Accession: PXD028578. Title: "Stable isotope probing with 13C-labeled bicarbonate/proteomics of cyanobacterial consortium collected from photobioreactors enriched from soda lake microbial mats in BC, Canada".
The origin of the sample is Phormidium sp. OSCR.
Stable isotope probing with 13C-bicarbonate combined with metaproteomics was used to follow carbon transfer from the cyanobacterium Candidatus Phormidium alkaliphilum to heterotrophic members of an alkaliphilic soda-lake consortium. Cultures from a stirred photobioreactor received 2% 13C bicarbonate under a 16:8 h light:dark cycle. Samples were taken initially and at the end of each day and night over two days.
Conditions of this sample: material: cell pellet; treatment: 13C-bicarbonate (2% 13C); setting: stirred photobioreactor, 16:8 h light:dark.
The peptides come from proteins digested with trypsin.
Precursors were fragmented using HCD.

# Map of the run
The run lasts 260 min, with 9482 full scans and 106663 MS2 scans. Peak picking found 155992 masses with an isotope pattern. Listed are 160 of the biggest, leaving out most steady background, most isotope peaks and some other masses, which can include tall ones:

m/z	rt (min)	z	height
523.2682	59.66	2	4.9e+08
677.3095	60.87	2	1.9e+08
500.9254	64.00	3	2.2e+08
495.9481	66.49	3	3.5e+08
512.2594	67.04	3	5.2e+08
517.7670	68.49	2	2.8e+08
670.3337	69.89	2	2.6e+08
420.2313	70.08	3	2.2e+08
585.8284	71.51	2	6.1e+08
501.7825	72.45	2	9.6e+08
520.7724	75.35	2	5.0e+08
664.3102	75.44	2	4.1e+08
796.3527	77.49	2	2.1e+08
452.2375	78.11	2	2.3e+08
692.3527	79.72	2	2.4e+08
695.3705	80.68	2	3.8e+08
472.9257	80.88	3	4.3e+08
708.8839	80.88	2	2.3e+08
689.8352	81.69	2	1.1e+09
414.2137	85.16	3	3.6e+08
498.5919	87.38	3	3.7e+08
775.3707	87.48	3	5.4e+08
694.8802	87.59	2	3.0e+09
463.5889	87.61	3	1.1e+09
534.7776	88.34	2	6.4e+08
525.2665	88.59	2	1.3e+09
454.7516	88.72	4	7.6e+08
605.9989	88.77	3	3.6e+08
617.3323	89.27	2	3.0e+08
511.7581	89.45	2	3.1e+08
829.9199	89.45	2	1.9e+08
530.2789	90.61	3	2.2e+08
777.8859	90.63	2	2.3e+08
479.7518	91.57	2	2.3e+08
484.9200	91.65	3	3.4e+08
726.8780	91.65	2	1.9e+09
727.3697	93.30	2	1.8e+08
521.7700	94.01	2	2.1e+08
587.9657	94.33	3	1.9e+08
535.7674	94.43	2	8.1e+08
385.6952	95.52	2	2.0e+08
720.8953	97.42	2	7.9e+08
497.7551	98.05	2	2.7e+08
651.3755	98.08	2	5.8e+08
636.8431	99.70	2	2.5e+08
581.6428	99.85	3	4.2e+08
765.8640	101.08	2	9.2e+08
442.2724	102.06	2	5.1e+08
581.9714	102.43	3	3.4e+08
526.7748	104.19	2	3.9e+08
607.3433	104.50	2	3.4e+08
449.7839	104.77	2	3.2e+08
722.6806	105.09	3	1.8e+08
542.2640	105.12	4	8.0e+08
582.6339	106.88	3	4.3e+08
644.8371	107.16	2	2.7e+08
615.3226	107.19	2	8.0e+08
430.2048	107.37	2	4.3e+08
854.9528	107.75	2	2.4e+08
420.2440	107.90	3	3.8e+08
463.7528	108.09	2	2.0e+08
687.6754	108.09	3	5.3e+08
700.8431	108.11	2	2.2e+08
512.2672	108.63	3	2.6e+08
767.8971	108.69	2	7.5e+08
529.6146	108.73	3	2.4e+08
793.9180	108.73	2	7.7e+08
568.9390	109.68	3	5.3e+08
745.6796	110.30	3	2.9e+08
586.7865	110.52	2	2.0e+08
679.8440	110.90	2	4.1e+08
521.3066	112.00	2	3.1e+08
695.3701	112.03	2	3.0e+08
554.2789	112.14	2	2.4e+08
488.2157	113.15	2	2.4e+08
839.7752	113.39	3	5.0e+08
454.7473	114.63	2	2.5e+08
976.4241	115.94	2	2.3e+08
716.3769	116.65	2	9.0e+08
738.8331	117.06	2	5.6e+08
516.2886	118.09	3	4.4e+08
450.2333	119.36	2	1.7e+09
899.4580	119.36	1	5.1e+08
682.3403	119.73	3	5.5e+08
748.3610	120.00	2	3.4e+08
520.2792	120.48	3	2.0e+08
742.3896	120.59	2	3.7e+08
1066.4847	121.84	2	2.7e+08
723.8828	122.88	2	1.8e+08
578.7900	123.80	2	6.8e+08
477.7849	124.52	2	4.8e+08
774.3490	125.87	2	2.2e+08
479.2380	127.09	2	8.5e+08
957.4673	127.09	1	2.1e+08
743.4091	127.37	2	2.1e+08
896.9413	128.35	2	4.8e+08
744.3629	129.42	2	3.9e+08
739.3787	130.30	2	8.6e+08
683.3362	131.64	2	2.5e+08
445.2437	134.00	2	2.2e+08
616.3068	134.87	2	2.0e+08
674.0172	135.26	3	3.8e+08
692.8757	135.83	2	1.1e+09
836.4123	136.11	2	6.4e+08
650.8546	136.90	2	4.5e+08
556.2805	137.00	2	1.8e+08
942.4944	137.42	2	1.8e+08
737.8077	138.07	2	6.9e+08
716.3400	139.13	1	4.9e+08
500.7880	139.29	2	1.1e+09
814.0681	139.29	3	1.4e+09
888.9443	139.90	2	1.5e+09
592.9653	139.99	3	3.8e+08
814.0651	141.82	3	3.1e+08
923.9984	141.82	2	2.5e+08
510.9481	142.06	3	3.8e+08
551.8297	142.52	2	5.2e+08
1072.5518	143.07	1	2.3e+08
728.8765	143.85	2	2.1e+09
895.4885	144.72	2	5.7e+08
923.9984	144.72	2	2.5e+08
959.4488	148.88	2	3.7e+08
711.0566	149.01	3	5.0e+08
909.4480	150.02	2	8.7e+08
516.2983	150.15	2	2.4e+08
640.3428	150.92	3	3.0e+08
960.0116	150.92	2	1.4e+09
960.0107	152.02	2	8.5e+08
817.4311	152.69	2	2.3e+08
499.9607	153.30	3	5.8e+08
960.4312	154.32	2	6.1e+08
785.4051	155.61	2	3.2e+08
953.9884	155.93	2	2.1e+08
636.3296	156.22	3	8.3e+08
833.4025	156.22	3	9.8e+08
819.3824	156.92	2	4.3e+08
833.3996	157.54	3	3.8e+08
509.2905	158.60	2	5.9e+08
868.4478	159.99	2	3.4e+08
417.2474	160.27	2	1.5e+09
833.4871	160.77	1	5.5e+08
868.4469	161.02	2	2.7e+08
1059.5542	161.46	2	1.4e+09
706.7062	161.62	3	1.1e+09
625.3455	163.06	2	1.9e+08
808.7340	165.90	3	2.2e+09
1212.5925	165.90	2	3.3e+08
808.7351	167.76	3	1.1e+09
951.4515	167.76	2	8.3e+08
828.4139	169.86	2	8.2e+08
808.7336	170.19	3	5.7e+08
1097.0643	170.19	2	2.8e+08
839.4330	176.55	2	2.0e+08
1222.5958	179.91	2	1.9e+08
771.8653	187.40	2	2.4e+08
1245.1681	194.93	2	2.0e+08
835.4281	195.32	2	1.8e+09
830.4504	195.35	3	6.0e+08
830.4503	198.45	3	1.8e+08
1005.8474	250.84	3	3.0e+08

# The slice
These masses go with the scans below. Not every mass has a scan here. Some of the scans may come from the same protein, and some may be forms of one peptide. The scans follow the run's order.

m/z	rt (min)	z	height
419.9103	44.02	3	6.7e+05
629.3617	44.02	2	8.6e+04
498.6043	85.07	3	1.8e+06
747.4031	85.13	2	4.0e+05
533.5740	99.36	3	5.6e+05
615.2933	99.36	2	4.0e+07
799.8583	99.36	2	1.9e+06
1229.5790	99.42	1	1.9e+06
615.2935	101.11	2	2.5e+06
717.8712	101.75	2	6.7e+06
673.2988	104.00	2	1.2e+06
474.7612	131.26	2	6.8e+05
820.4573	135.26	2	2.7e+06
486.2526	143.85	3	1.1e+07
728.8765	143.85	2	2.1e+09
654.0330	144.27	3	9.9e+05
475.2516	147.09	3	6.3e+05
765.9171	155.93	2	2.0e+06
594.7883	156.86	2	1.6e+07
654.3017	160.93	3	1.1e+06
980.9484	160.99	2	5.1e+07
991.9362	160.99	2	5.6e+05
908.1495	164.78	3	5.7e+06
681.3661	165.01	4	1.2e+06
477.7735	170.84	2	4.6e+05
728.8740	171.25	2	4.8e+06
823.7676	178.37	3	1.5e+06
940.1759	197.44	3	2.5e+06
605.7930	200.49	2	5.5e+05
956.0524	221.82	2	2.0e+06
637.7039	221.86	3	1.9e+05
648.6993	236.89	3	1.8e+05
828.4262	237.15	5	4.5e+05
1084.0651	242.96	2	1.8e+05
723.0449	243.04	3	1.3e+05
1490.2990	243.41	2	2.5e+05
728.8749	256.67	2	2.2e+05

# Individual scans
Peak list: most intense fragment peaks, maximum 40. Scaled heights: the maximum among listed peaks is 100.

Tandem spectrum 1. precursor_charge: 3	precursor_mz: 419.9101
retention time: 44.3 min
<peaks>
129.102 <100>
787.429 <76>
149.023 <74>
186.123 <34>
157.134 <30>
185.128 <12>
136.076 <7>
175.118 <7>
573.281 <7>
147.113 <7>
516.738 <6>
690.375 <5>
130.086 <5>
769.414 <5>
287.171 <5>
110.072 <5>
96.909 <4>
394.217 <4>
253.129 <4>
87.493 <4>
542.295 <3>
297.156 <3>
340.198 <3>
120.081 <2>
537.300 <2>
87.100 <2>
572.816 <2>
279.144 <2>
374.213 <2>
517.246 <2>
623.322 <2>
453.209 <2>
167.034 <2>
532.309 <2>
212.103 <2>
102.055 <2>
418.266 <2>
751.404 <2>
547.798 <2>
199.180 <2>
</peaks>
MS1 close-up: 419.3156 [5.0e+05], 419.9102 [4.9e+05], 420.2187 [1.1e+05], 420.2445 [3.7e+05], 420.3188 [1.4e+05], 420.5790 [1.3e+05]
Possible sequences:
#1 LATGKPGTNTGLK (high, 99%)
Ion assignments:
mz,ion
129.10,y1-H2O
130.09,y1-NH3
147.11,y1
157.13,a2
185.13,b2
287.17,internal TGK
340.20,internal GKPG
394.22,y8^2
418.27,y4
532.31,y5
537.30,y11^2
547.80,b12-NH3^2
572.82,y12^2
690.38,y7
769.41,y8-H2O
787.43,y8

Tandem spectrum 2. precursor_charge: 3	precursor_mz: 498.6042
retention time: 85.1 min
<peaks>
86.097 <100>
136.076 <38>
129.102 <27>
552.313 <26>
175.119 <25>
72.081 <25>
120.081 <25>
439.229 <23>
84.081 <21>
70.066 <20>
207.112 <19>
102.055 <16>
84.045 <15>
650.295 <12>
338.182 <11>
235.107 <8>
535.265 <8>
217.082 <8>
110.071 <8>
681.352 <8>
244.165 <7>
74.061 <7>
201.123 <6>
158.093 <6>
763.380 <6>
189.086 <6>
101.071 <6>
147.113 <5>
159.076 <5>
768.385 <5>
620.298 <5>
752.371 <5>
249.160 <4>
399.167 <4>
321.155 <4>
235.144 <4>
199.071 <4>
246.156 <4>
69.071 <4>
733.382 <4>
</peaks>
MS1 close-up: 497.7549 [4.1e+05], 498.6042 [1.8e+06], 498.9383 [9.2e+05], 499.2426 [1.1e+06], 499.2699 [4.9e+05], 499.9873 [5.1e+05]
Possible sequences:
#1 LKENIGASELTYR (high, 98%)
Ion assignments:
mz,ion
74.06,imm T
84.05,imm E-H2O
84.08,imm K-NH3
86.10,imm L/I
102.06,imm E
136.08,imm Y
158.09,y1-NH3
159.08,internal AS
175.12,y1
189.09,internal SE-CO
199.07,internal SE-H2O
217.08,internal SE
321.16,y2-NH3
338.18,y2
439.23,y3
552.31,y4
681.35,y5
768.39,y6

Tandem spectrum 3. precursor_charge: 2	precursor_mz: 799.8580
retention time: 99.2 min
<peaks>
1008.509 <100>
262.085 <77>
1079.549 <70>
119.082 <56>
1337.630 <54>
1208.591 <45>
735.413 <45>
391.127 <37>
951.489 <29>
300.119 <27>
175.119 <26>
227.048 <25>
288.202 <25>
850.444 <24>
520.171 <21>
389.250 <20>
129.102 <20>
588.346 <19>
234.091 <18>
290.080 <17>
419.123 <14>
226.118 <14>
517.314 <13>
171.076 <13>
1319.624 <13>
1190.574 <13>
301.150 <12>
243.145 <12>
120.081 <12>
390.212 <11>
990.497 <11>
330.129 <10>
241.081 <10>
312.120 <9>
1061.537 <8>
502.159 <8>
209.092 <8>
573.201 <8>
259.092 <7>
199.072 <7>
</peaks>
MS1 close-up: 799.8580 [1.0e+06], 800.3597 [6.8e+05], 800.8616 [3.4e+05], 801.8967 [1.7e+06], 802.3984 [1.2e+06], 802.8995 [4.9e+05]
Possible sequences:
#1 TC(cam)EEAGTDFAQTIR (high, 99%)
Ion assignments:
mz,ion
120.08,imm F
175.12,y1
234.09,a2
241.08,internal EE-H2O
259.09,internal EE
262.09,b2
288.20,y2
290.08,internal C(cam)E
301.15,internal AQT
312.12,internal EEA-H2O
330.13,internal EEA
389.25,y3
391.13,b3
419.12,internal C(cam)EE
502.16,b4-H2O
517.31,y4
520.17,b4
573.20,b5-H2O
588.35,y5
735.41,y6
850.44,y7
951.49,y8
990.50,y9-H2O
1008.51,y9
1061.54,y10-H2O
1079.55,y10
1190.57,y11-H2O
1208.59,y11
1319.62,y12-H2O
1337.63,y12

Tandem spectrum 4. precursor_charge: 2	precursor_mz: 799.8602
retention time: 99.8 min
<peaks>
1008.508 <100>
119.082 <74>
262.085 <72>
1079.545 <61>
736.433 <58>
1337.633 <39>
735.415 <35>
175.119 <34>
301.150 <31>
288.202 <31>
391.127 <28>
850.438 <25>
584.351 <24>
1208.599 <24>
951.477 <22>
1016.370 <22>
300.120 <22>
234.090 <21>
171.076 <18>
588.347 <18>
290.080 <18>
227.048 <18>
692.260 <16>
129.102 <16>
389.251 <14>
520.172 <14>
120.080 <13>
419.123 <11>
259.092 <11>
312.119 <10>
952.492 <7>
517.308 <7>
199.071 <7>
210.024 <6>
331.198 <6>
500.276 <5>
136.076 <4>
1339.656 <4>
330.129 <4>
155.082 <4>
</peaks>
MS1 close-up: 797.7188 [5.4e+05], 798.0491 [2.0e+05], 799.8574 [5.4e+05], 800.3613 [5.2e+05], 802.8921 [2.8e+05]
Same precursor as scan 3. Shared peaks include that scan's y5, y6, y7, y8, y9, y10, y11 and y12.
Possible sequences:
#1 TC(cam)EEAGTDFAQTIR (high, 99%)
Ion assignments:
mz,ion
120.08,imm F
175.12,y1
234.09,a2
259.09,internal EE
262.09,b2
288.20,y2
290.08,internal C(cam)E
301.15,internal AQT
312.12,internal EEA-H2O
330.13,internal EEA
389.25,y3
391.13,b3
419.12,internal C(cam)EE
500.28,y4-NH3
517.31,y4
520.17,b4
588.35,y5
735.42,y6
850.44,y7
951.48,y8
1008.51,y9
1079.55,y10
1208.60,y11
1337.63,y12

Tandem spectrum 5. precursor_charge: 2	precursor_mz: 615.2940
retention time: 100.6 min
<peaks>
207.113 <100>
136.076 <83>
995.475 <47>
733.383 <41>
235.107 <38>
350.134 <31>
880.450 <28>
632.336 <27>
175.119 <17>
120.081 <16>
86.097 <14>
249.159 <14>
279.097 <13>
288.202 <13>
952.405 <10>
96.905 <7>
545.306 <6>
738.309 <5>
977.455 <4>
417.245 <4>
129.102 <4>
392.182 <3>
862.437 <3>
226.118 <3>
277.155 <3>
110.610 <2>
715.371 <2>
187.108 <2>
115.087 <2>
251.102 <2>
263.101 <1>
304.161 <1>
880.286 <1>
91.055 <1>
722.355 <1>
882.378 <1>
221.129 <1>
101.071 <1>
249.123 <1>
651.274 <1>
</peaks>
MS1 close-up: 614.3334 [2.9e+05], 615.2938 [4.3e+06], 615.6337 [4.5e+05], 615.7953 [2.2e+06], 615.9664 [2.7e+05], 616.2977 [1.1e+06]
Possible sequences:
#1 AYDFTSQEIR (high, 99%)
Ion assignments:
mz,ion
86.10,imm L/I
101.07,imm Q
120.08,imm F
136.08,imm Y
175.12,y1
207.11,a2
221.13,internal FT-CO
235.11,b2
249.12,internal FT
251.10,internal YD-CO
263.10,internal DF
279.10,internal YD
288.20,y2
350.13,b3
417.25,y3
545.31,y4
632.34,y5
715.37,y6-H2O
733.38,y6
862.44,y7-H2O
880.45,y7
995.48,y8

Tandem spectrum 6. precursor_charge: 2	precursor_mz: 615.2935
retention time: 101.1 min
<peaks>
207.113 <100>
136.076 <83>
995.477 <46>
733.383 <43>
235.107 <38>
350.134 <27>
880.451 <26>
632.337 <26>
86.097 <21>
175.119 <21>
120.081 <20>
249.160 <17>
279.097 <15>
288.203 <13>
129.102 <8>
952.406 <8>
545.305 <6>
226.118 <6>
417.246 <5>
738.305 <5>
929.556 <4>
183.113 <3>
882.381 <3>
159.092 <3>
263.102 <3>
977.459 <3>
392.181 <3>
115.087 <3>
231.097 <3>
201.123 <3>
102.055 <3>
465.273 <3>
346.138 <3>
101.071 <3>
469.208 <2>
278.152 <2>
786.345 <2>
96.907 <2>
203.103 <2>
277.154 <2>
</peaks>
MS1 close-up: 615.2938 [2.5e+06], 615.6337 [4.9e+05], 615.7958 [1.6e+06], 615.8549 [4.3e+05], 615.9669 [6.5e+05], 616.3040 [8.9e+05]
The same precursor as scan 5. Shared peaks include scan 5's y1, y2, y3, y4, y5, y6, y7 and y8.
Possible sequences:
#1 AYDFTSQEIR (high, 99%)
Ion assignments:
mz,ion
86.10,imm L/I
101.07,imm Q
102.06,imm E
120.08,imm F
136.08,imm Y
175.12,y1
207.11,a2
235.11,b2
263.10,internal DF
279.10,internal YD
288.20,y2
350.13,b3
417.25,y3
545.31,y4
632.34,y5
733.38,y6
880.45,y7
977.46,y8-H2O
995.48,y8

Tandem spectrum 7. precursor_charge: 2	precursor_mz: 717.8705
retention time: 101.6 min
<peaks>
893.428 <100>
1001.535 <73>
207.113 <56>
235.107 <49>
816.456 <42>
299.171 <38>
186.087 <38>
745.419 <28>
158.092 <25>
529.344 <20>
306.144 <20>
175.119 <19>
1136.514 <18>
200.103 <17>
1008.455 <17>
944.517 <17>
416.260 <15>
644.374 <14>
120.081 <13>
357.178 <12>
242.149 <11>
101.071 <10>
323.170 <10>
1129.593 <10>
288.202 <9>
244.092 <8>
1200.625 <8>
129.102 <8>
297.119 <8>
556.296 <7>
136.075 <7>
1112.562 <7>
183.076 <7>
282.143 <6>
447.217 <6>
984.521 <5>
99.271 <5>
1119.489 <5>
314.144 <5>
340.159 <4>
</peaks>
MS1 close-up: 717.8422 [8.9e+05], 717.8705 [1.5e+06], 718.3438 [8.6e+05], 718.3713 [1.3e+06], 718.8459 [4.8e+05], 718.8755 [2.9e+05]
Possible sequences:
#1 SFAQGQATDIQIR (high, 99%)
Ion assignments:
mz,ion
101.07,imm Q
120.08,imm F
158.09,y1-NH3
175.12,y1
186.09,internal QG
200.10,internal AQ
207.11,a2
235.11,b2
242.15,internal IQ
288.20,y2
306.14,b3
314.14,internal QGQ
357.18,internal DIQ
416.26,y3
529.34,y4
556.30,y10-H2O^2
644.37,y5
745.42,y6
816.46,y7
944.52,y8
1001.54,y9
1112.56,y10-NH3
1129.59,y10
1200.63,y11

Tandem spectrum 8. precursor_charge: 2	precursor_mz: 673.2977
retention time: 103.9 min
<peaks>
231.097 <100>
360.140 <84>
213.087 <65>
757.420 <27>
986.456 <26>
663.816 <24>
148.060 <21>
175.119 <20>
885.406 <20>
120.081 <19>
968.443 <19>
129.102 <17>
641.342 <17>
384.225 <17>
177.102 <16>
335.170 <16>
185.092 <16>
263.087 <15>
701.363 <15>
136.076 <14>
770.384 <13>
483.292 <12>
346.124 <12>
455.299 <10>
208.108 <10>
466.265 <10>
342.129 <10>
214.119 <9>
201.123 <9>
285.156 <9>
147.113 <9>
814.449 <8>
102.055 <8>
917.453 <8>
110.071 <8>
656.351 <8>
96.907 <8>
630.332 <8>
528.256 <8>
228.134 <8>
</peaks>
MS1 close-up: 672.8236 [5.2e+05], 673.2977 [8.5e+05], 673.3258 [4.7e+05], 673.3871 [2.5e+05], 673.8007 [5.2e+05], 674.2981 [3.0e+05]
Possible sequences:
#1 GFVSHLEDTPDE (high, 99%)
Ion assignments:
mz,ion
102.06,imm E
110.07,imm H
120.08,imm F
148.06,y1
177.10,a2
263.09,y2
342.13,y3-H2O
346.12,internal EDT
360.14,y3
528.26,b5
641.34,b6
770.38,b7
885.41,b8
968.44,b9-H2O
986.46,b9

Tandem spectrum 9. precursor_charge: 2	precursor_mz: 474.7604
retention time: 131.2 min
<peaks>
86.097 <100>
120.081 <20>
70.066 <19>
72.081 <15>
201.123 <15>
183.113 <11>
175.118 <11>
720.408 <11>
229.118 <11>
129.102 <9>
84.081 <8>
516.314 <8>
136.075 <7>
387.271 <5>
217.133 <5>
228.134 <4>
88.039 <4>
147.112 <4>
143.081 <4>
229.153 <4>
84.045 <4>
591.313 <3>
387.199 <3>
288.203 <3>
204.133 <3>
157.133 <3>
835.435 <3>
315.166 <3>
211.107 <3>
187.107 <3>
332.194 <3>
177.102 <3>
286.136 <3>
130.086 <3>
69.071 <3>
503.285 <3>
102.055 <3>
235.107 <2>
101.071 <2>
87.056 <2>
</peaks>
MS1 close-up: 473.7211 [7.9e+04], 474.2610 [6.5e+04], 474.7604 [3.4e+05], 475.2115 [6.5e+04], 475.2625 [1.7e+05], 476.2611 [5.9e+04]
Possible sequences:
#1 LDGFEVLR (high, 99%)
Ion assignments:
mz,ion
72.08,imm V
84.05,imm E-H2O
86.10,imm L/I
88.04,imm D
102.06,imm E
120.08,imm F
175.12,y1
201.12,a2
211.11,b2-H2O
229.12,b2
286.14,b3
288.20,y2
332.19,y5^2
387.27,y3
516.31,y4
720.41,y6
835.44,y7

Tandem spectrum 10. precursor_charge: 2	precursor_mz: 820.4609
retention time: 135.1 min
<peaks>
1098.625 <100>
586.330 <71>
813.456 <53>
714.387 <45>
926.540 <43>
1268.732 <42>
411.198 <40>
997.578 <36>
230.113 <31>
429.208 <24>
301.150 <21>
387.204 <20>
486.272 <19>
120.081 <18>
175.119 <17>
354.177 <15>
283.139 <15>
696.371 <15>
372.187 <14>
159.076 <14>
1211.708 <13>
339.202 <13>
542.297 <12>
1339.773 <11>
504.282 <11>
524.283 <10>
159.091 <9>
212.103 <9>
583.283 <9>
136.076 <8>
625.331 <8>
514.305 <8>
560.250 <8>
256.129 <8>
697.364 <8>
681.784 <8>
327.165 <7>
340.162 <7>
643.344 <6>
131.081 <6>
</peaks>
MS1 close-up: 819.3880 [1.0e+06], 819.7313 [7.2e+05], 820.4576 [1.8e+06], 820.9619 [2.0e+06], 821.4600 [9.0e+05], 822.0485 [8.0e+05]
Possible sequences:
#1 SAAAAGITAIVQPGGSIR (high, 99%)
Ion assignments:
mz,ion
131.08,a2
159.08,b2
175.12,y1
212.10,b3-H2O
230.11,b3
283.14,b4-H2O
301.15,b4
340.16,internal QPGG
354.18,b5-H2O
372.19,b5
411.20,b6-H2O
429.21,b6
524.28,b7-H2O
542.30,b7
586.33,y6
625.33,b8-H2O
643.34,b8
696.37,b9-H2O
697.36,y7-NH3
813.46,y8
997.58,y10
1098.63,y11
1211.71,y12
1268.73,y13
1339.77,y14

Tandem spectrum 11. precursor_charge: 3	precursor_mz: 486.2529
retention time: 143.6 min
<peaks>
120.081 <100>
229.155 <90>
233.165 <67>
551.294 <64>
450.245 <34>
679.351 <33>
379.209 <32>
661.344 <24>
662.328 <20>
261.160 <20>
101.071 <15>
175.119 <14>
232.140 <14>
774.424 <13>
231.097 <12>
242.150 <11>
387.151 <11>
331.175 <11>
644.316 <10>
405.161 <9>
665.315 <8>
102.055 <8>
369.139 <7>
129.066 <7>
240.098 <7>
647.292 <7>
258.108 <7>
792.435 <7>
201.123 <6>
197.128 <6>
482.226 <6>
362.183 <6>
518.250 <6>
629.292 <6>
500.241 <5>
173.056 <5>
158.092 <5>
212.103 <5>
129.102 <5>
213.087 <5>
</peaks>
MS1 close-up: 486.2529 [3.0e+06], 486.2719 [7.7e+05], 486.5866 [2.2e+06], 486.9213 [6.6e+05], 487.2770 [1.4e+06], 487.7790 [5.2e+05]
Possible sequences:
#1 FLSSTEIQTAFGR (high, 99%)
Ion assignments:
mz,ion
101.07,imm Q
102.06,imm E
120.08,imm F
158.09,y1-NH3
175.12,y1
201.12,internal LS
213.09,internal TE-H2O
231.10,internal TE
232.14,y2
233.17,a2
242.15,internal IQ
261.16,b2
331.18,y6-H2O^2
362.18,y3-NH3
379.21,y3
405.16,internal SSTE
450.25,y4
551.29,y5
661.34,y6-H2O
662.33,y6-NH3
665.32,b6
679.35,y6
774.42,y7-H2O
792.44,y7

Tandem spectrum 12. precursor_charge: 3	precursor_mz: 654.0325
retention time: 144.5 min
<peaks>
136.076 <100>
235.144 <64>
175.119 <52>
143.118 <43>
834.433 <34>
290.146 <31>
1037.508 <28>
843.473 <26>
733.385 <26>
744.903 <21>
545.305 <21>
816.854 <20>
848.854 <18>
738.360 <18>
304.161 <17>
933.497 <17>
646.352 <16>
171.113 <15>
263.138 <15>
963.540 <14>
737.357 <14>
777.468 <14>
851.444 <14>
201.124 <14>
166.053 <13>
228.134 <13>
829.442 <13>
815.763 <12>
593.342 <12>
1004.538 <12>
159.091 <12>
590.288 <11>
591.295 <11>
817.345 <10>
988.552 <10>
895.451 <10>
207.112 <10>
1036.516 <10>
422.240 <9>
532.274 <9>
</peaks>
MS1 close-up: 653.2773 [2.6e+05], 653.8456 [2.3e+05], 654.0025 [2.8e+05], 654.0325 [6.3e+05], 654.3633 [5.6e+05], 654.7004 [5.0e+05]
Possible sequences:
#1 SALKPFQALAVTSTGALER (high, 99%)
Ion assignments:
mz,ion
175.12,y1
304.16,y2
422.24,b8^2
545.31,y5
646.35,y6
733.39,y7
834.43,y8
843.47,b8
933.50,y9
1004.54,y10

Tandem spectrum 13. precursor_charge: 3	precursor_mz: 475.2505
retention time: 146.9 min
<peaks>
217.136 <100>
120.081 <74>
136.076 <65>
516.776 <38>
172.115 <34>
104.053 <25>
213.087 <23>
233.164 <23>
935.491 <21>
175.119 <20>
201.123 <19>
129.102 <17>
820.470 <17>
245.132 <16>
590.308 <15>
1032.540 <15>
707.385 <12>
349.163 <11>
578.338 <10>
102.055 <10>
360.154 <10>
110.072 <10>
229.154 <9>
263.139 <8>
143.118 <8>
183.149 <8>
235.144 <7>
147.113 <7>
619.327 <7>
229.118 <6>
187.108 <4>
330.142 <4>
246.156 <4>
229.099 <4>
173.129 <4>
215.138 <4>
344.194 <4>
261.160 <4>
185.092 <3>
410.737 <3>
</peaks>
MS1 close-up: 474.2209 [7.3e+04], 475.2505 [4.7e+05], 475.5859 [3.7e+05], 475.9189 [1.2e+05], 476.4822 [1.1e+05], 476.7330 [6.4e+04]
Possible sequences:
#1 MIFPDLEQFRK (high, 99%)
Ion assignments:
mz,ion
102.06,imm E
104.05,imm M
120.08,imm F
129.10,y1-H2O
147.11,y1
185.09,internal PD-CO
201.12,internal DL-CO
213.09,internal PD
217.14,a2
229.12,internal DL
233.16,internal IF-CO
245.13,b2
261.16,internal IF
360.15,internal FPD
410.74,y6^2
516.78,y8^2
578.34,y4
590.31,y9^2
707.39,y5
820.47,y6
935.49,y7
1032.54,y8

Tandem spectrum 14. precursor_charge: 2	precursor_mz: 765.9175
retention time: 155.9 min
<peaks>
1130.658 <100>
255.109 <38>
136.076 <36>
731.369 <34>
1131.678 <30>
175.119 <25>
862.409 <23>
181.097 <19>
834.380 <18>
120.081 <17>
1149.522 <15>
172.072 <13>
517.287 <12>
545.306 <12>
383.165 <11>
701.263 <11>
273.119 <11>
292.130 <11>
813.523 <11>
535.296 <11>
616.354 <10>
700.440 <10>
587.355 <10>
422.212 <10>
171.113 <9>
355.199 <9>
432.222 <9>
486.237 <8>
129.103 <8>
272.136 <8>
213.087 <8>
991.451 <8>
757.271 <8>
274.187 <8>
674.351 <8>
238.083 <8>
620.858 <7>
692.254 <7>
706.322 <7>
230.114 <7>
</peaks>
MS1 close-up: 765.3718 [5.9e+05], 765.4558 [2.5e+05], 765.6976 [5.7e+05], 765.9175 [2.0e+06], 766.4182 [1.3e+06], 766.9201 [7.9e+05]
Possible sequences:
#1 NGTQPGYLLALEVR (high, 99%)
Ion assignments:
mz,ion
136.08,imm Y
172.07,b2
175.12,y1
230.11,internal TQ
255.11,b3-H2O
273.12,b3
274.19,y2
383.17,b4-H2O
587.36,y5
620.86,y11-H2O^2
700.44,y6
813.52,y7
1130.66,y10

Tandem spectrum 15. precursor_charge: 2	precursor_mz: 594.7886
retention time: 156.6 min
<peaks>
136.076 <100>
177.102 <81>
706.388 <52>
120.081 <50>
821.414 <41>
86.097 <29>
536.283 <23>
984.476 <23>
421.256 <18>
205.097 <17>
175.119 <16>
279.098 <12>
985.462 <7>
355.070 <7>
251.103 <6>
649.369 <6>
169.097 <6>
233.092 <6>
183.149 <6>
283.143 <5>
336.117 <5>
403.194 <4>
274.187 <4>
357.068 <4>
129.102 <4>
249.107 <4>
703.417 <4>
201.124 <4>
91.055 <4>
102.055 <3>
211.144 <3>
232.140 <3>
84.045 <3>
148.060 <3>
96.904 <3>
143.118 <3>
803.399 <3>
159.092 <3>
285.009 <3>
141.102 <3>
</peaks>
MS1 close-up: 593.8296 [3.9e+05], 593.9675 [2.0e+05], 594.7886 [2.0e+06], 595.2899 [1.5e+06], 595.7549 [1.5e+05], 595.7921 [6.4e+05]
Possible sequences:
#1 GFYDGIDFVR (high, 99%)
Ion assignments:
mz,ion
86.10,imm L/I
120.08,imm F
136.08,imm Y
175.12,y1
177.10,a2
205.10,b2
251.10,internal YD-CO
274.19,y2
279.10,internal YD
336.12,internal YDG
421.26,y3
536.28,y4
649.37,y5
706.39,y6
803.40,y7-H2O
821.41,y7
984.48,y8

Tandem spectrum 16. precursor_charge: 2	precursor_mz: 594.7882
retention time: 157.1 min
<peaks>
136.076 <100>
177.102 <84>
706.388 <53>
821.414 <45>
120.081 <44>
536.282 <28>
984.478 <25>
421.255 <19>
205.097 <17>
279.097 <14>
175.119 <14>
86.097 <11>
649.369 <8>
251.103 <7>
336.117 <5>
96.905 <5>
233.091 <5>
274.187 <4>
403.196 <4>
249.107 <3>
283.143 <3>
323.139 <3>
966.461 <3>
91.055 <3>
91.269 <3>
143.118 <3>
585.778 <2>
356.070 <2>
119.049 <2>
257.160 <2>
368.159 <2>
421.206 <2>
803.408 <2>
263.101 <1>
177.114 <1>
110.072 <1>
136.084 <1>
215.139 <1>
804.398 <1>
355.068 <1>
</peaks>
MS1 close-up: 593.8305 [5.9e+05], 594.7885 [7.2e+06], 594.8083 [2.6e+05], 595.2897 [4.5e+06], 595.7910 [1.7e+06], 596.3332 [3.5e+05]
The same precursor as scan 15. Recurring here: scan 15's y1, y2, y3, y4, y5, y6, y7 and y8.
Possible sequences:
#1 GFYDGIDFVR (high, 99%)
Ion assignments:
mz,ion
86.10,imm L/I
120.08,imm F
136.08,imm Y
175.12,y1
177.10,a2
205.10,b2
251.10,internal YD-CO
257.16,y2-NH3
263.10,internal DF
274.19,y2
279.10,internal YD
336.12,internal YDG
368.16,b3
421.26,y3
536.28,y4
585.78,precursor-H2O^2
649.37,y5
706.39,y6
803.41,y7-H2O
821.41,y7
966.46,y8-H2O
984.48,y8

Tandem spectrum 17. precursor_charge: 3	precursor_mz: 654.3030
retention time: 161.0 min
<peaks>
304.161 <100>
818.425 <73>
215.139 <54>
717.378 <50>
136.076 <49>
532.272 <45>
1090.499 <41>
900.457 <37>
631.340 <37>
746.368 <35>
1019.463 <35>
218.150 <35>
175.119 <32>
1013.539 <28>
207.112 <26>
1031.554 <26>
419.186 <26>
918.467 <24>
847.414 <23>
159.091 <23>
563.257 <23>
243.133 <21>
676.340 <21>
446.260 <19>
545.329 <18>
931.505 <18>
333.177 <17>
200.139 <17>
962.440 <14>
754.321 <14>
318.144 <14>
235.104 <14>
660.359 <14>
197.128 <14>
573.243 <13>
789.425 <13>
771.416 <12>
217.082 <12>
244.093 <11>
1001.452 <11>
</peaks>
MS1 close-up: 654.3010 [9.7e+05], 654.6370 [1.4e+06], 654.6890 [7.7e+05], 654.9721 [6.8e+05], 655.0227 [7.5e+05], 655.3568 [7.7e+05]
Possible sequences:
#1 YATYSWVAGDTDVLDER (high, 99%)
Ion assignments:
mz,ion
136.08,imm Y
159.09,imm W
175.12,y1
207.11,a2
217.08,internal DT
244.09,internal AGD
304.16,y2
318.14,b3-H2O
419.19,y3
532.27,y4
631.34,y5
746.37,y6
754.32,b6-H2O
847.41,y7
962.44,y8
1001.45,y9-H2O
1019.46,y9
1090.50,y10

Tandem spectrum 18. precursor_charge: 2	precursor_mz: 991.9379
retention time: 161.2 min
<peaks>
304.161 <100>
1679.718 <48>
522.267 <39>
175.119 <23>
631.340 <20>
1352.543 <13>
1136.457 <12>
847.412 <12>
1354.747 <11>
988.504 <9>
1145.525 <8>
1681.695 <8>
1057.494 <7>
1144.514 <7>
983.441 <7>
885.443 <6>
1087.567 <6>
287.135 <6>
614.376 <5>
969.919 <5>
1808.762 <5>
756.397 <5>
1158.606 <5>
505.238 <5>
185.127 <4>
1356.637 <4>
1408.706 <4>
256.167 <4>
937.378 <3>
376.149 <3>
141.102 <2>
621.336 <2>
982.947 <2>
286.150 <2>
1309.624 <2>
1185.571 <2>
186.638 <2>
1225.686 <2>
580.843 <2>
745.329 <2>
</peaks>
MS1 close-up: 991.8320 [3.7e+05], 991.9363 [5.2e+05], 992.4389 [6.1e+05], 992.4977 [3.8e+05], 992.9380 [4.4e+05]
Possible sequences: unassigned

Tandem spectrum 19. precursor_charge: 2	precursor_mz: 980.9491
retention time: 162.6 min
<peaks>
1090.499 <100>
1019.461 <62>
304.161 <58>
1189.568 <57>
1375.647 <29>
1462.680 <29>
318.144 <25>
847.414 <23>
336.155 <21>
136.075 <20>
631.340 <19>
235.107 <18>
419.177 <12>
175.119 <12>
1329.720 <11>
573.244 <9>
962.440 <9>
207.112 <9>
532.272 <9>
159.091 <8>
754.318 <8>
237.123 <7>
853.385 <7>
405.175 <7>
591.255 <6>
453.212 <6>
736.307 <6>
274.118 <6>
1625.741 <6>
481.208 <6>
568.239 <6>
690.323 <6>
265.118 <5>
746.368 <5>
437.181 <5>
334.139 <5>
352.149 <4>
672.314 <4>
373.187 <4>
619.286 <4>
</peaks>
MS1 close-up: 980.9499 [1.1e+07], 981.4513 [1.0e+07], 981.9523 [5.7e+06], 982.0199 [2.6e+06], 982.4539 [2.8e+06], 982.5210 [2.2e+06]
The same neutral mass as scan 17, at another charge, but 2 min later. Shared peaks include scan 17's y2, y4, y5, y6, y7, y8, y9 and y10.
Possible sequences:
#1 YATYSWVAGDTDVLDER (high, 99%)
Ion assignments:
mz,ion
136.08,imm Y
159.09,imm W
175.12,y1
207.11,a2
235.11,b2
237.12,internal TY-CO
265.12,internal TY
274.12,internal SW
304.16,y2
318.14,b3-H2O
334.14,internal TYS-H2O
336.16,b3
352.15,internal TYS
373.19,internal SWV
437.18,internal YSW
481.21,b4-H2O
532.27,y4
568.24,b5-H2O
631.34,y5
746.37,y6
754.32,b6-H2O
847.41,y7
853.39,b7-H2O
962.44,y8
1019.46,y9
1090.50,y10
1189.57,y11
1375.65,y12
1462.68,y13
1625.74,y14

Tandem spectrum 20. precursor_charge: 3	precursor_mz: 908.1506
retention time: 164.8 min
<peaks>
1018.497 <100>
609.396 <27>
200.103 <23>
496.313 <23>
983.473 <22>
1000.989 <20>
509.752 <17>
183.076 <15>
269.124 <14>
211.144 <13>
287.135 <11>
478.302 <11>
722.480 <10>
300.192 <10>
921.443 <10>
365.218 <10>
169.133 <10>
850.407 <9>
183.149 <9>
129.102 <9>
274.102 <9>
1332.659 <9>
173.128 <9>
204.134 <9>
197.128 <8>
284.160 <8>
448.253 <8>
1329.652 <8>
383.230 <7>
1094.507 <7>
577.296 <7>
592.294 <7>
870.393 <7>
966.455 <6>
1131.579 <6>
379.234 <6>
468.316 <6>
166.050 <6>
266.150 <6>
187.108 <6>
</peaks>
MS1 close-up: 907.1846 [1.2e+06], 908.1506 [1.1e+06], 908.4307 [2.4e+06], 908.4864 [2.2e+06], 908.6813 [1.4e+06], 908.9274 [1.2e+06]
Possible sequences:
#1 IPVSVLIPAKNEESNLPAC(cam)LESVSR (fairly high, 90%)
Ion assignments:
mz,ion
169.13,internal PV-CO
183.15,a2
187.11,internal VS
197.13,internal PV
211.14,b2
266.15,internal PVS-H2O
284.16,internal PVS
300.19,internal SVL
379.23,b4-H2O
383.23,internal PVSV
448.25,y4
468.32,a5
478.30,b5-H2O
496.31,b5
509.75,y9^2
577.30,y5
609.40,b6
722.48,b7
850.41,y7
921.44,y8
1000.99,y18^2
1018.50,y9
1131.58,y10
1332.66,y12

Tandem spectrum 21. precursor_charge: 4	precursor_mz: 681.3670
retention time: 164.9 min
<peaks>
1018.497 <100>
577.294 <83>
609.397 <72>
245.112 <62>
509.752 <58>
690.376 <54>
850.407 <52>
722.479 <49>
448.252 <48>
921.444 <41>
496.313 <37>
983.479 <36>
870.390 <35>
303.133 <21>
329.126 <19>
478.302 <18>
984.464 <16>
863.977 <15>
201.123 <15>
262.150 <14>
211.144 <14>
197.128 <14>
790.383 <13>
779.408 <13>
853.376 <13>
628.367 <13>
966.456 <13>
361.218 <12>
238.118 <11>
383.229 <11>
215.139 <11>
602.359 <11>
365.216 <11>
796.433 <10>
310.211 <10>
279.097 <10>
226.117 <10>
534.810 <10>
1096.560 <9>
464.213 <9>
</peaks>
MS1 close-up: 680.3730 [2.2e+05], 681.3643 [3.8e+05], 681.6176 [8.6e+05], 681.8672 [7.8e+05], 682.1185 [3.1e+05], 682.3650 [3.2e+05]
Same neutral mass as scan 20, in a different charge state and at about the same time. Recurring here: that scan's b6, b7, y4, y5, y7, y8, y9 and y9^2.
Possible sequences:
#1 IPVSVLIPAKNEESNLPAC(cam)LESVSR (high, 99%)
Ion assignments:
mz,ion
197.13,internal PV
211.14,b2
262.15,y2
310.21,b3
329.13,internal PAC(cam)
361.22,y3
383.23,internal PVSV
448.25,y4
478.30,b5-H2O
496.31,b5
509.75,y9^2
577.29,y5
609.40,b6
690.38,y6
722.48,b7
796.43,b15^2
850.41,y7
921.44,y8
1018.50,y9

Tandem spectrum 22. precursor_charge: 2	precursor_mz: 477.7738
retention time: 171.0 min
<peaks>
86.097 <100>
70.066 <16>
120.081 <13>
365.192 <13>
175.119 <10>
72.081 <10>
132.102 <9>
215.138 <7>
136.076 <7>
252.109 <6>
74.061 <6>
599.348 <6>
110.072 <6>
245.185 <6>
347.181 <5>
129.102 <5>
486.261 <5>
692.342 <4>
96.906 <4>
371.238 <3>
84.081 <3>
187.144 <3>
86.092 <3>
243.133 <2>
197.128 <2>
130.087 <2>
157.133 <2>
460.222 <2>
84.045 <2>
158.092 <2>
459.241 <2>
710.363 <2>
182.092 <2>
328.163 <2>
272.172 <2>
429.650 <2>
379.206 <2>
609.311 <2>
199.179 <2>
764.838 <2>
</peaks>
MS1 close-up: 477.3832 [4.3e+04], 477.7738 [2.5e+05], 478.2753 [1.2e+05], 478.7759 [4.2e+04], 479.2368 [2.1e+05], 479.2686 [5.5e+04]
Possible sequences:
#1 HNLPFTLL (fairly high, 95%)
Ion assignments:
mz,ion
70.07,imm P
74.06,imm T
86.10,imm L/I
110.07,imm H
120.08,imm F
132.10,y1
187.14,internal TL-CO
197.13,internal TL-H2O
215.14,internal TL
245.19,y2
252.11,b2
347.18,b3-H2O
365.19,b3
609.31,b5
692.34,b6-H2O
710.36,b6

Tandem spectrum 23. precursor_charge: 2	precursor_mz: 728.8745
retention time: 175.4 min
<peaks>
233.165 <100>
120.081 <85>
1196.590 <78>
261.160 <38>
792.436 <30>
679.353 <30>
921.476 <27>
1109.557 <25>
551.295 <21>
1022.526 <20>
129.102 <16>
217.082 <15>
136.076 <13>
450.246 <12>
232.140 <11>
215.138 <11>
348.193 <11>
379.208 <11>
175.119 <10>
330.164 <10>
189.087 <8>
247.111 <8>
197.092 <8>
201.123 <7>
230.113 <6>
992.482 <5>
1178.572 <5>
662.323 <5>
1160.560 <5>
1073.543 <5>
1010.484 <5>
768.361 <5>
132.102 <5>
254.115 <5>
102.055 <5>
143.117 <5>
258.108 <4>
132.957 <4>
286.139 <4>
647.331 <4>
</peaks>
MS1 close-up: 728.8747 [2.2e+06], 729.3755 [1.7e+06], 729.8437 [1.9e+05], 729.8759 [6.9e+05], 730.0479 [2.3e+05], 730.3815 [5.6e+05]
The same neutral mass as scan 11, at another charge, but 32 min later. The peaks in common include that scan's b2, y1, y2, y3, y4, y5, y6 and y7.
Possible sequences:
#1 FLSSTEIQTAFGR (high, 99%)
Ion assignments:
mz,ion
102.06,imm E
120.08,imm F
175.12,y1
189.09,internal ST
201.12,internal LS
230.11,internal QT
232.14,y2
233.17,a2
261.16,b2
348.19,b3
379.21,y3
450.25,y4
551.30,y5
662.32,y6-NH3
679.35,y6
792.44,y7
921.48,y8
1022.53,y9
1109.56,y10
1178.57,y11-H2O
1196.59,y11

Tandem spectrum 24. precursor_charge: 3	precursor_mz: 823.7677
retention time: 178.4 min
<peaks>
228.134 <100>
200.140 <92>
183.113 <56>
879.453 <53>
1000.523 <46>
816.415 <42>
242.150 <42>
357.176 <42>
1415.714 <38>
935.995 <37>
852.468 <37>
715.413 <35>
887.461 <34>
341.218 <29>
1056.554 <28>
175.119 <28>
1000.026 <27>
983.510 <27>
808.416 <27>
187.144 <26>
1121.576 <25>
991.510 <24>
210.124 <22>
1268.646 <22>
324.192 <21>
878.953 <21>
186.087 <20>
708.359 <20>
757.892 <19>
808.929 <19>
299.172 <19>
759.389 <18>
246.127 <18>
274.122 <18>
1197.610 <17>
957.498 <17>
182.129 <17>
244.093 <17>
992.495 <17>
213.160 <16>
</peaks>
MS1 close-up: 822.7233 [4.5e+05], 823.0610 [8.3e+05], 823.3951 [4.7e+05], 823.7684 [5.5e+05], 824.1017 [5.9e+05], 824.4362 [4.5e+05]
Possible sequences:
#1 QVLQSGQLTVFADVMHGAAAGGLAK (fairly high, 90%)
Ion assignments:
mz,ion
186.09,internal GQ
200.14,a2
210.12,b2-H2O
213.16,internal VL
228.13,b2
242.15,internal LQ
299.17,internal GQL
324.19,b3-NH3
341.22,b3
708.36,y15^2
715.41,y9
757.89,y16^2
808.42,y17^2
852.47,y10
957.50,y20^2
983.51,y11
992.50,y21-NH3^2
1121.58,y23^2
1197.61,y13
1268.65,y14
1415.71,y15

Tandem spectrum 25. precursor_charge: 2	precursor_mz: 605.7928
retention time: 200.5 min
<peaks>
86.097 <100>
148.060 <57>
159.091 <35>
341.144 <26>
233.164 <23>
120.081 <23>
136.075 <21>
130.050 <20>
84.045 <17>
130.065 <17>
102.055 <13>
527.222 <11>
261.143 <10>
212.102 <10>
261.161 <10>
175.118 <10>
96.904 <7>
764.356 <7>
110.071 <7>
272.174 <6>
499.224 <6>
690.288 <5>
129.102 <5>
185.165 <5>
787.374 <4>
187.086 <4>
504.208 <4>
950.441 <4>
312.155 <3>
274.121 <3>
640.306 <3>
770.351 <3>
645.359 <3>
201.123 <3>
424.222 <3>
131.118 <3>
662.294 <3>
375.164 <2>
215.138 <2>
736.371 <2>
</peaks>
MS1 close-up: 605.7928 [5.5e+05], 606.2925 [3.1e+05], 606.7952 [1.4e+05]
Possible sequences:
#1 FLYPNEWIE (high, 98%)
Ion assignments:
mz,ion
84.05,imm E-H2O
86.10,imm L/I
102.06,imm E
120.08,imm F
130.05,y1-H2O
136.08,imm Y
148.06,y1
159.09,imm W
212.10,internal PN
233.16,a2
261.14,y2
261.16,b2
341.14,internal PNE
375.16,internal YPN
424.22,b3
504.21,internal YPNE
527.22,internal PNEW
640.31,internal PNEWI
764.36,b6
770.35,y6-NH3
787.37,y6
950.44,b7

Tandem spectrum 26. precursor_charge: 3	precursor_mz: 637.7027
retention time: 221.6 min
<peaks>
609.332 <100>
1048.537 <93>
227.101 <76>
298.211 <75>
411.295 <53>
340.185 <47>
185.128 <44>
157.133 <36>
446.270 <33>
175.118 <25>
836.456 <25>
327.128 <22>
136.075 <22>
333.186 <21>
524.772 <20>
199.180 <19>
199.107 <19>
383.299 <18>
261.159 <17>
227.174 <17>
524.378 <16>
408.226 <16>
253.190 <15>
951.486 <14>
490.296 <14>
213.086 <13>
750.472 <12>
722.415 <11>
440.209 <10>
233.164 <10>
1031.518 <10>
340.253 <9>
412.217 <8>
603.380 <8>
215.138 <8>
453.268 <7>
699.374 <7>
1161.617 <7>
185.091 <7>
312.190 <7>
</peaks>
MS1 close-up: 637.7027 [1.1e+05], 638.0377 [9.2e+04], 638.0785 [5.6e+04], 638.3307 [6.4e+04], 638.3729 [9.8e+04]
Possible sequences:
#1 ALLILPELPDNIYLSAR (high, 99%)
Ion assignments:
mz,ion
136.08,imm Y
157.13,a2
175.12,y1
185.09,internal PD-CO
185.13,b2
199.11,internal PE-CO
199.18,internal LL-CO
213.09,internal PD
227.10,internal PE
227.17,internal LL
298.21,b3
327.13,internal PDN
333.19,y3
340.19,internal LPE
383.30,a4
411.30,b4
440.21,internal LPDN
446.27,y4
453.27,internal ILPE
524.38,b5
524.77,y9^2
609.33,y5
722.42,y6
750.47,b7
836.46,y7
951.49,y8
1031.52,y9-NH3
1048.54,y9
1161.62,y10

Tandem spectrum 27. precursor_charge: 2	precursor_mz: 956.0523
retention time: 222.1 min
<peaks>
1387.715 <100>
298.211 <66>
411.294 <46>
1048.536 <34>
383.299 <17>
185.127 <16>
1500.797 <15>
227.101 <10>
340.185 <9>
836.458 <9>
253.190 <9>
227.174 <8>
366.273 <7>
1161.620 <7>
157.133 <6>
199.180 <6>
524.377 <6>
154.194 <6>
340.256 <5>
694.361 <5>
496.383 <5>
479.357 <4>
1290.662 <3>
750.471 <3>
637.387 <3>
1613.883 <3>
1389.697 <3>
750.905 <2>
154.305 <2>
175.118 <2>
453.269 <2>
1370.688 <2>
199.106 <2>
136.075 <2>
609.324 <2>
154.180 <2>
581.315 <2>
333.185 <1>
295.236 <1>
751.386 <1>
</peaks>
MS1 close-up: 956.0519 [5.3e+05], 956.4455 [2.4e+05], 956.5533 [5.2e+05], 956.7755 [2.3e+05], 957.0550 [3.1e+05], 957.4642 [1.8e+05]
Same neutral mass as scan 26, in a different charge state and at about the same time. Shared peaks include scan 26's b4, b5, b7, y1, y3, y7, y9 and y10.
Possible sequences:
#1 ALLILPELPDNIYLSAR (high, 99%)
Ion assignments:
mz,ion
136.08,imm Y
157.13,a2
175.12,y1
185.13,b2
199.11,internal PE-CO
199.18,internal LL-CO
227.10,internal PE
227.17,internal LL
298.21,b3
333.19,y3
340.19,internal LPE
340.26,internal LLI
383.30,a4
411.29,b4
453.27,internal ILPE
496.38,a5
524.38,b5
581.32,y10^2
694.36,y12^2
750.47,b7
750.91,y13^2
836.46,y7
1048.54,y9
1161.62,y10
1290.66,y11
1370.69,y12-NH3
1387.72,y12
1500.80,y13
1613.88,y14

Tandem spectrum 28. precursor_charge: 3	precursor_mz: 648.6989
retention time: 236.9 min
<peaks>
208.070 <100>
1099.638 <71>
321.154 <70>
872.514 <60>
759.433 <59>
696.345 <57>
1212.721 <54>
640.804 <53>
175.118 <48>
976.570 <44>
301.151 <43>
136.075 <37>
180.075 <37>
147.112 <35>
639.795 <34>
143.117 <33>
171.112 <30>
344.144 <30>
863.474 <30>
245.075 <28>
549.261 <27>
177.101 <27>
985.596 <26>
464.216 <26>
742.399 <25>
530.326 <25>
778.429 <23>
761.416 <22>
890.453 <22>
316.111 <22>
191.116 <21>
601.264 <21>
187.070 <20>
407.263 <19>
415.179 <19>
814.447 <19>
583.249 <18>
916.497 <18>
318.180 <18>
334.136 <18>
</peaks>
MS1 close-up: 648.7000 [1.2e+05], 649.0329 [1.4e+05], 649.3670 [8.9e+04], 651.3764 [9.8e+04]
Possible sequences:
#1 LGFADEVLNLIQQDLKK (high, 99%)
Ion assignments:
mz,ion
143.12,a2
147.11,y1
171.11,b2
316.11,internal ADE
318.18,b3
334.14,internal FAD
344.14,internal DEV
415.18,internal ADEV
742.40,y6-NH3
759.43,y6
778.43,y13^2
872.51,y7
985.60,y8
1099.64,y9
1212.72,y10

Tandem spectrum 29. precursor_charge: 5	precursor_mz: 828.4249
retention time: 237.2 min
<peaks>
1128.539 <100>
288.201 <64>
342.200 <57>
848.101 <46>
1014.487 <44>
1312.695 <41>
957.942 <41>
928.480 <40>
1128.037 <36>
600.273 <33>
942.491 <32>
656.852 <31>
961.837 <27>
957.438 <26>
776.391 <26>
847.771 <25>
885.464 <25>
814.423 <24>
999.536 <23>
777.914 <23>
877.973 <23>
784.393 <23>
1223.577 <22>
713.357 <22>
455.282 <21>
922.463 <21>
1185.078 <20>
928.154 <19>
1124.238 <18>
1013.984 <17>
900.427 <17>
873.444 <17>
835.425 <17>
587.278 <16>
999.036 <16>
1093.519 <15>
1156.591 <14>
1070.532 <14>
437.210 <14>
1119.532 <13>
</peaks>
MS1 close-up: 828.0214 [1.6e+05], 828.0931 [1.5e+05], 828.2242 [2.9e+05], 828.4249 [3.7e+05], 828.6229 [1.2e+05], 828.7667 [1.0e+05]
Possible sequences:
#1 VFDGFSIGSNDLTQLTLGLDRDSGLVAHIFDERNEGVK isolated at M+3 (low, 55%)
Ion assignments:
mz,ion
776.39,y21^3
847.77,y23^3
848.10,y23^3 13C
885.46,y24^3
928.15,y25^3
928.48,y25^3 13C
961.84,y26^3
999.54,y27^3
1070.53,y19-NH3^2
1093.52,y9

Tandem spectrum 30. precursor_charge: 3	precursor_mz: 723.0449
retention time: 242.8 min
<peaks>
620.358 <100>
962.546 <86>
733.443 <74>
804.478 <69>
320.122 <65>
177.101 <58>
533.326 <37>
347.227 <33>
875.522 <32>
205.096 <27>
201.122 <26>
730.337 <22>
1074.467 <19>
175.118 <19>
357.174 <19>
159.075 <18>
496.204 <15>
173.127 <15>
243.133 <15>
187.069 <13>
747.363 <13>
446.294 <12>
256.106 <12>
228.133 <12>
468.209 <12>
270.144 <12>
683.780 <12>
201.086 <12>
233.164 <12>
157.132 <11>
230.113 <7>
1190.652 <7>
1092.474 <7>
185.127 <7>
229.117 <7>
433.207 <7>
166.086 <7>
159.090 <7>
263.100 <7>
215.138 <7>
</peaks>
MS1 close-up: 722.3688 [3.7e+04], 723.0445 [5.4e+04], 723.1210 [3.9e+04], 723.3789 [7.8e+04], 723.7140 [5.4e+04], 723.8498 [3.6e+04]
Possible sequences:
#1 GFDLSNLEESISAAISSVTVK (high, 99%)
Ion assignments:
mz,ion
157.13,internal AI-CO
159.08,internal SA
173.13,internal LS-CO
177.10,a2
185.13,internal AI
201.12,internal LS
205.10,b2
215.14,y4-NH3^2
228.13,internal NL
229.12,internal DL
230.11,internal SAA
243.13,internal LE
263.10,internal FD
320.12,b3
347.23,y3
357.17,internal NLE
433.21,b4
446.29,y4
533.33,y5
620.36,y6
730.34,b7-NH3
733.44,y7
747.36,b7
804.48,y8
875.52,y9
962.55,y10
1074.47,b10-H2O
1092.47,b10

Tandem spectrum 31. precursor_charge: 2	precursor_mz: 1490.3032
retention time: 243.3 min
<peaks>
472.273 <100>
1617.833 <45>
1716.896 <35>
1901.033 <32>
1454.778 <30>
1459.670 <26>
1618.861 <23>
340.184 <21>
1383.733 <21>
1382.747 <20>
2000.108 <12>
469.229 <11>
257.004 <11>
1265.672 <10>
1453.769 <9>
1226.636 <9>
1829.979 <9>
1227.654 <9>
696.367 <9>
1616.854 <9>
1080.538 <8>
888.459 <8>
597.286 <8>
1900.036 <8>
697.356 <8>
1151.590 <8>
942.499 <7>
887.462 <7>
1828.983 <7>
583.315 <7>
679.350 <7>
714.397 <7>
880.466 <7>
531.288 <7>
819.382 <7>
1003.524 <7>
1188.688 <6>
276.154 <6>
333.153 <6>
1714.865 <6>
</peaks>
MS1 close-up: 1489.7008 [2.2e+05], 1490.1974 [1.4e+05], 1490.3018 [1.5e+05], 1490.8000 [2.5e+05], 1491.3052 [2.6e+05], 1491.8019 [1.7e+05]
Possible sequences:
#1 SSPLPLEEQVAIVYAGVNGLLDEIPVEK (fairly high, 90%)
Ion assignments:
mz,ion
276.15,y2
340.18,internal PLE
469.23,internal PLEE
472.27,y4
597.29,internal PLEEQ
714.40,y6
942.50,y8
1080.54,b10
1151.59,b11
1226.64,y11
1382.75,y13
1453.77,y14
1616.85,y15
1828.98,y17
1829.98,y17 13C
1900.04,y18

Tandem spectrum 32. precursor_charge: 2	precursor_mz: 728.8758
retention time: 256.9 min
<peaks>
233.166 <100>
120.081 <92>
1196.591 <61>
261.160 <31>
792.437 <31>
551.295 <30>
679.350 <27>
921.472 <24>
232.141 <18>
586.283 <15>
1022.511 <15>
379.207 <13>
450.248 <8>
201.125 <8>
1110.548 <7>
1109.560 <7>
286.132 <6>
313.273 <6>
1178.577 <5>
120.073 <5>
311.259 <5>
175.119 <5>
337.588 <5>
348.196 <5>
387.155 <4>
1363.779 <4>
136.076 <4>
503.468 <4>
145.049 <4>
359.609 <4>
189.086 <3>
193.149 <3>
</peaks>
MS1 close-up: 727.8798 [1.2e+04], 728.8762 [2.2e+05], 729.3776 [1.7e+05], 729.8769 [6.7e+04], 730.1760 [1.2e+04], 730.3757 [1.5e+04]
Same neutral mass as scan 11, at another charge, but 113 min later. Shared peaks include scan 11's b2, y1, y2, y3, y4, y5, y6 and y7.
Possible sequences:
#1 FLSSTEIQTAFGR (high, 99%)
Ion assignments:
mz,ion
120.08,imm F
175.12,y1
189.09,internal ST
201.13,internal LS
232.14,y2
233.17,a2
261.16,b2
348.20,b3
379.21,y3
450.25,y4
551.30,y5
679.35,y6
792.44,y7
921.47,y8
1109.56,y10
1178.58,y11-H2O
1196.59,y11

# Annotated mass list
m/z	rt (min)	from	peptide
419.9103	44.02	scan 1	LATGKPGTNTGLK
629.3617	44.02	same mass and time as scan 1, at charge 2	LATGKPGTNTGLK
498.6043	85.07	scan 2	LKENIGASELTYR
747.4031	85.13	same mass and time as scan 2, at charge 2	LKENIGASELTYR
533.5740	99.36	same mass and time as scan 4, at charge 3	TC(cam)EEAGTDFAQTIR
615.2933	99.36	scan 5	AYDFTSQEIR
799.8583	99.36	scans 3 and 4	TC(cam)EEAGTDFAQTIR
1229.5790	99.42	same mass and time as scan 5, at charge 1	AYDFTSQEIR
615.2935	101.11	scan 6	AYDFTSQEIR
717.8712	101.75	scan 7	SFAQGQATDIQIR
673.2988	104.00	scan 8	GFVSHLEDTPDE
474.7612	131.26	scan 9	LDGFEVLR
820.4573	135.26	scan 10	SAAAAGITAIVQPGGSIR
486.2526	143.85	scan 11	FLSSTEIQTAFGR
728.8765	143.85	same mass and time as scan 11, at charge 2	FLSSTEIQTAFGR
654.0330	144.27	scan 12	SALKPFQALAVTSTGALER
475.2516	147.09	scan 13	MIFPDLEQFRK
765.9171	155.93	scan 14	NGTQPGYLLALEVR
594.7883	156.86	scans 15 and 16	GFYDGIDFVR
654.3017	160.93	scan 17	YATYSWVAGDTDVLDER
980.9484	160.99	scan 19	YATYSWVAGDTDVLDER
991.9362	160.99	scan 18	unknown
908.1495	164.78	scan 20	IPVSVLIPAKNEESNLPAC(cam)LESVSR
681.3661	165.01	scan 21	IPVSVLIPAKNEESNLPAC(cam)LESVSR
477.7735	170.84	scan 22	HNLPFTLL
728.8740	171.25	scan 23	FLSSTEIQTAFGR
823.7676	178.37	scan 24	QVLQSGQLTVFADVMHGAAAGGLAK
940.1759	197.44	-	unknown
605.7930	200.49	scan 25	FLYPNEWIE
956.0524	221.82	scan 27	ALLILPELPDNIYLSAR
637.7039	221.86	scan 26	ALLILPELPDNIYLSAR
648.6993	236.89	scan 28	LGFADEVLNLIQQDLKK
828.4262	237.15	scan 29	VFDGFSIGSNDLTQLTLGLDRDSGLVAHIFDERNEGVK isolated at M+3 (uncertain)
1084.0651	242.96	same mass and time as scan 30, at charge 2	GFDLSNLEESISAAISSVTVK
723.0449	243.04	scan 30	GFDLSNLEESISAAISSVTVK
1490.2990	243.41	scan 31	SSPLPLEEQVAIVYAGVNGLLDEIPVEK
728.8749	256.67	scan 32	FLSSTEIQTAFGR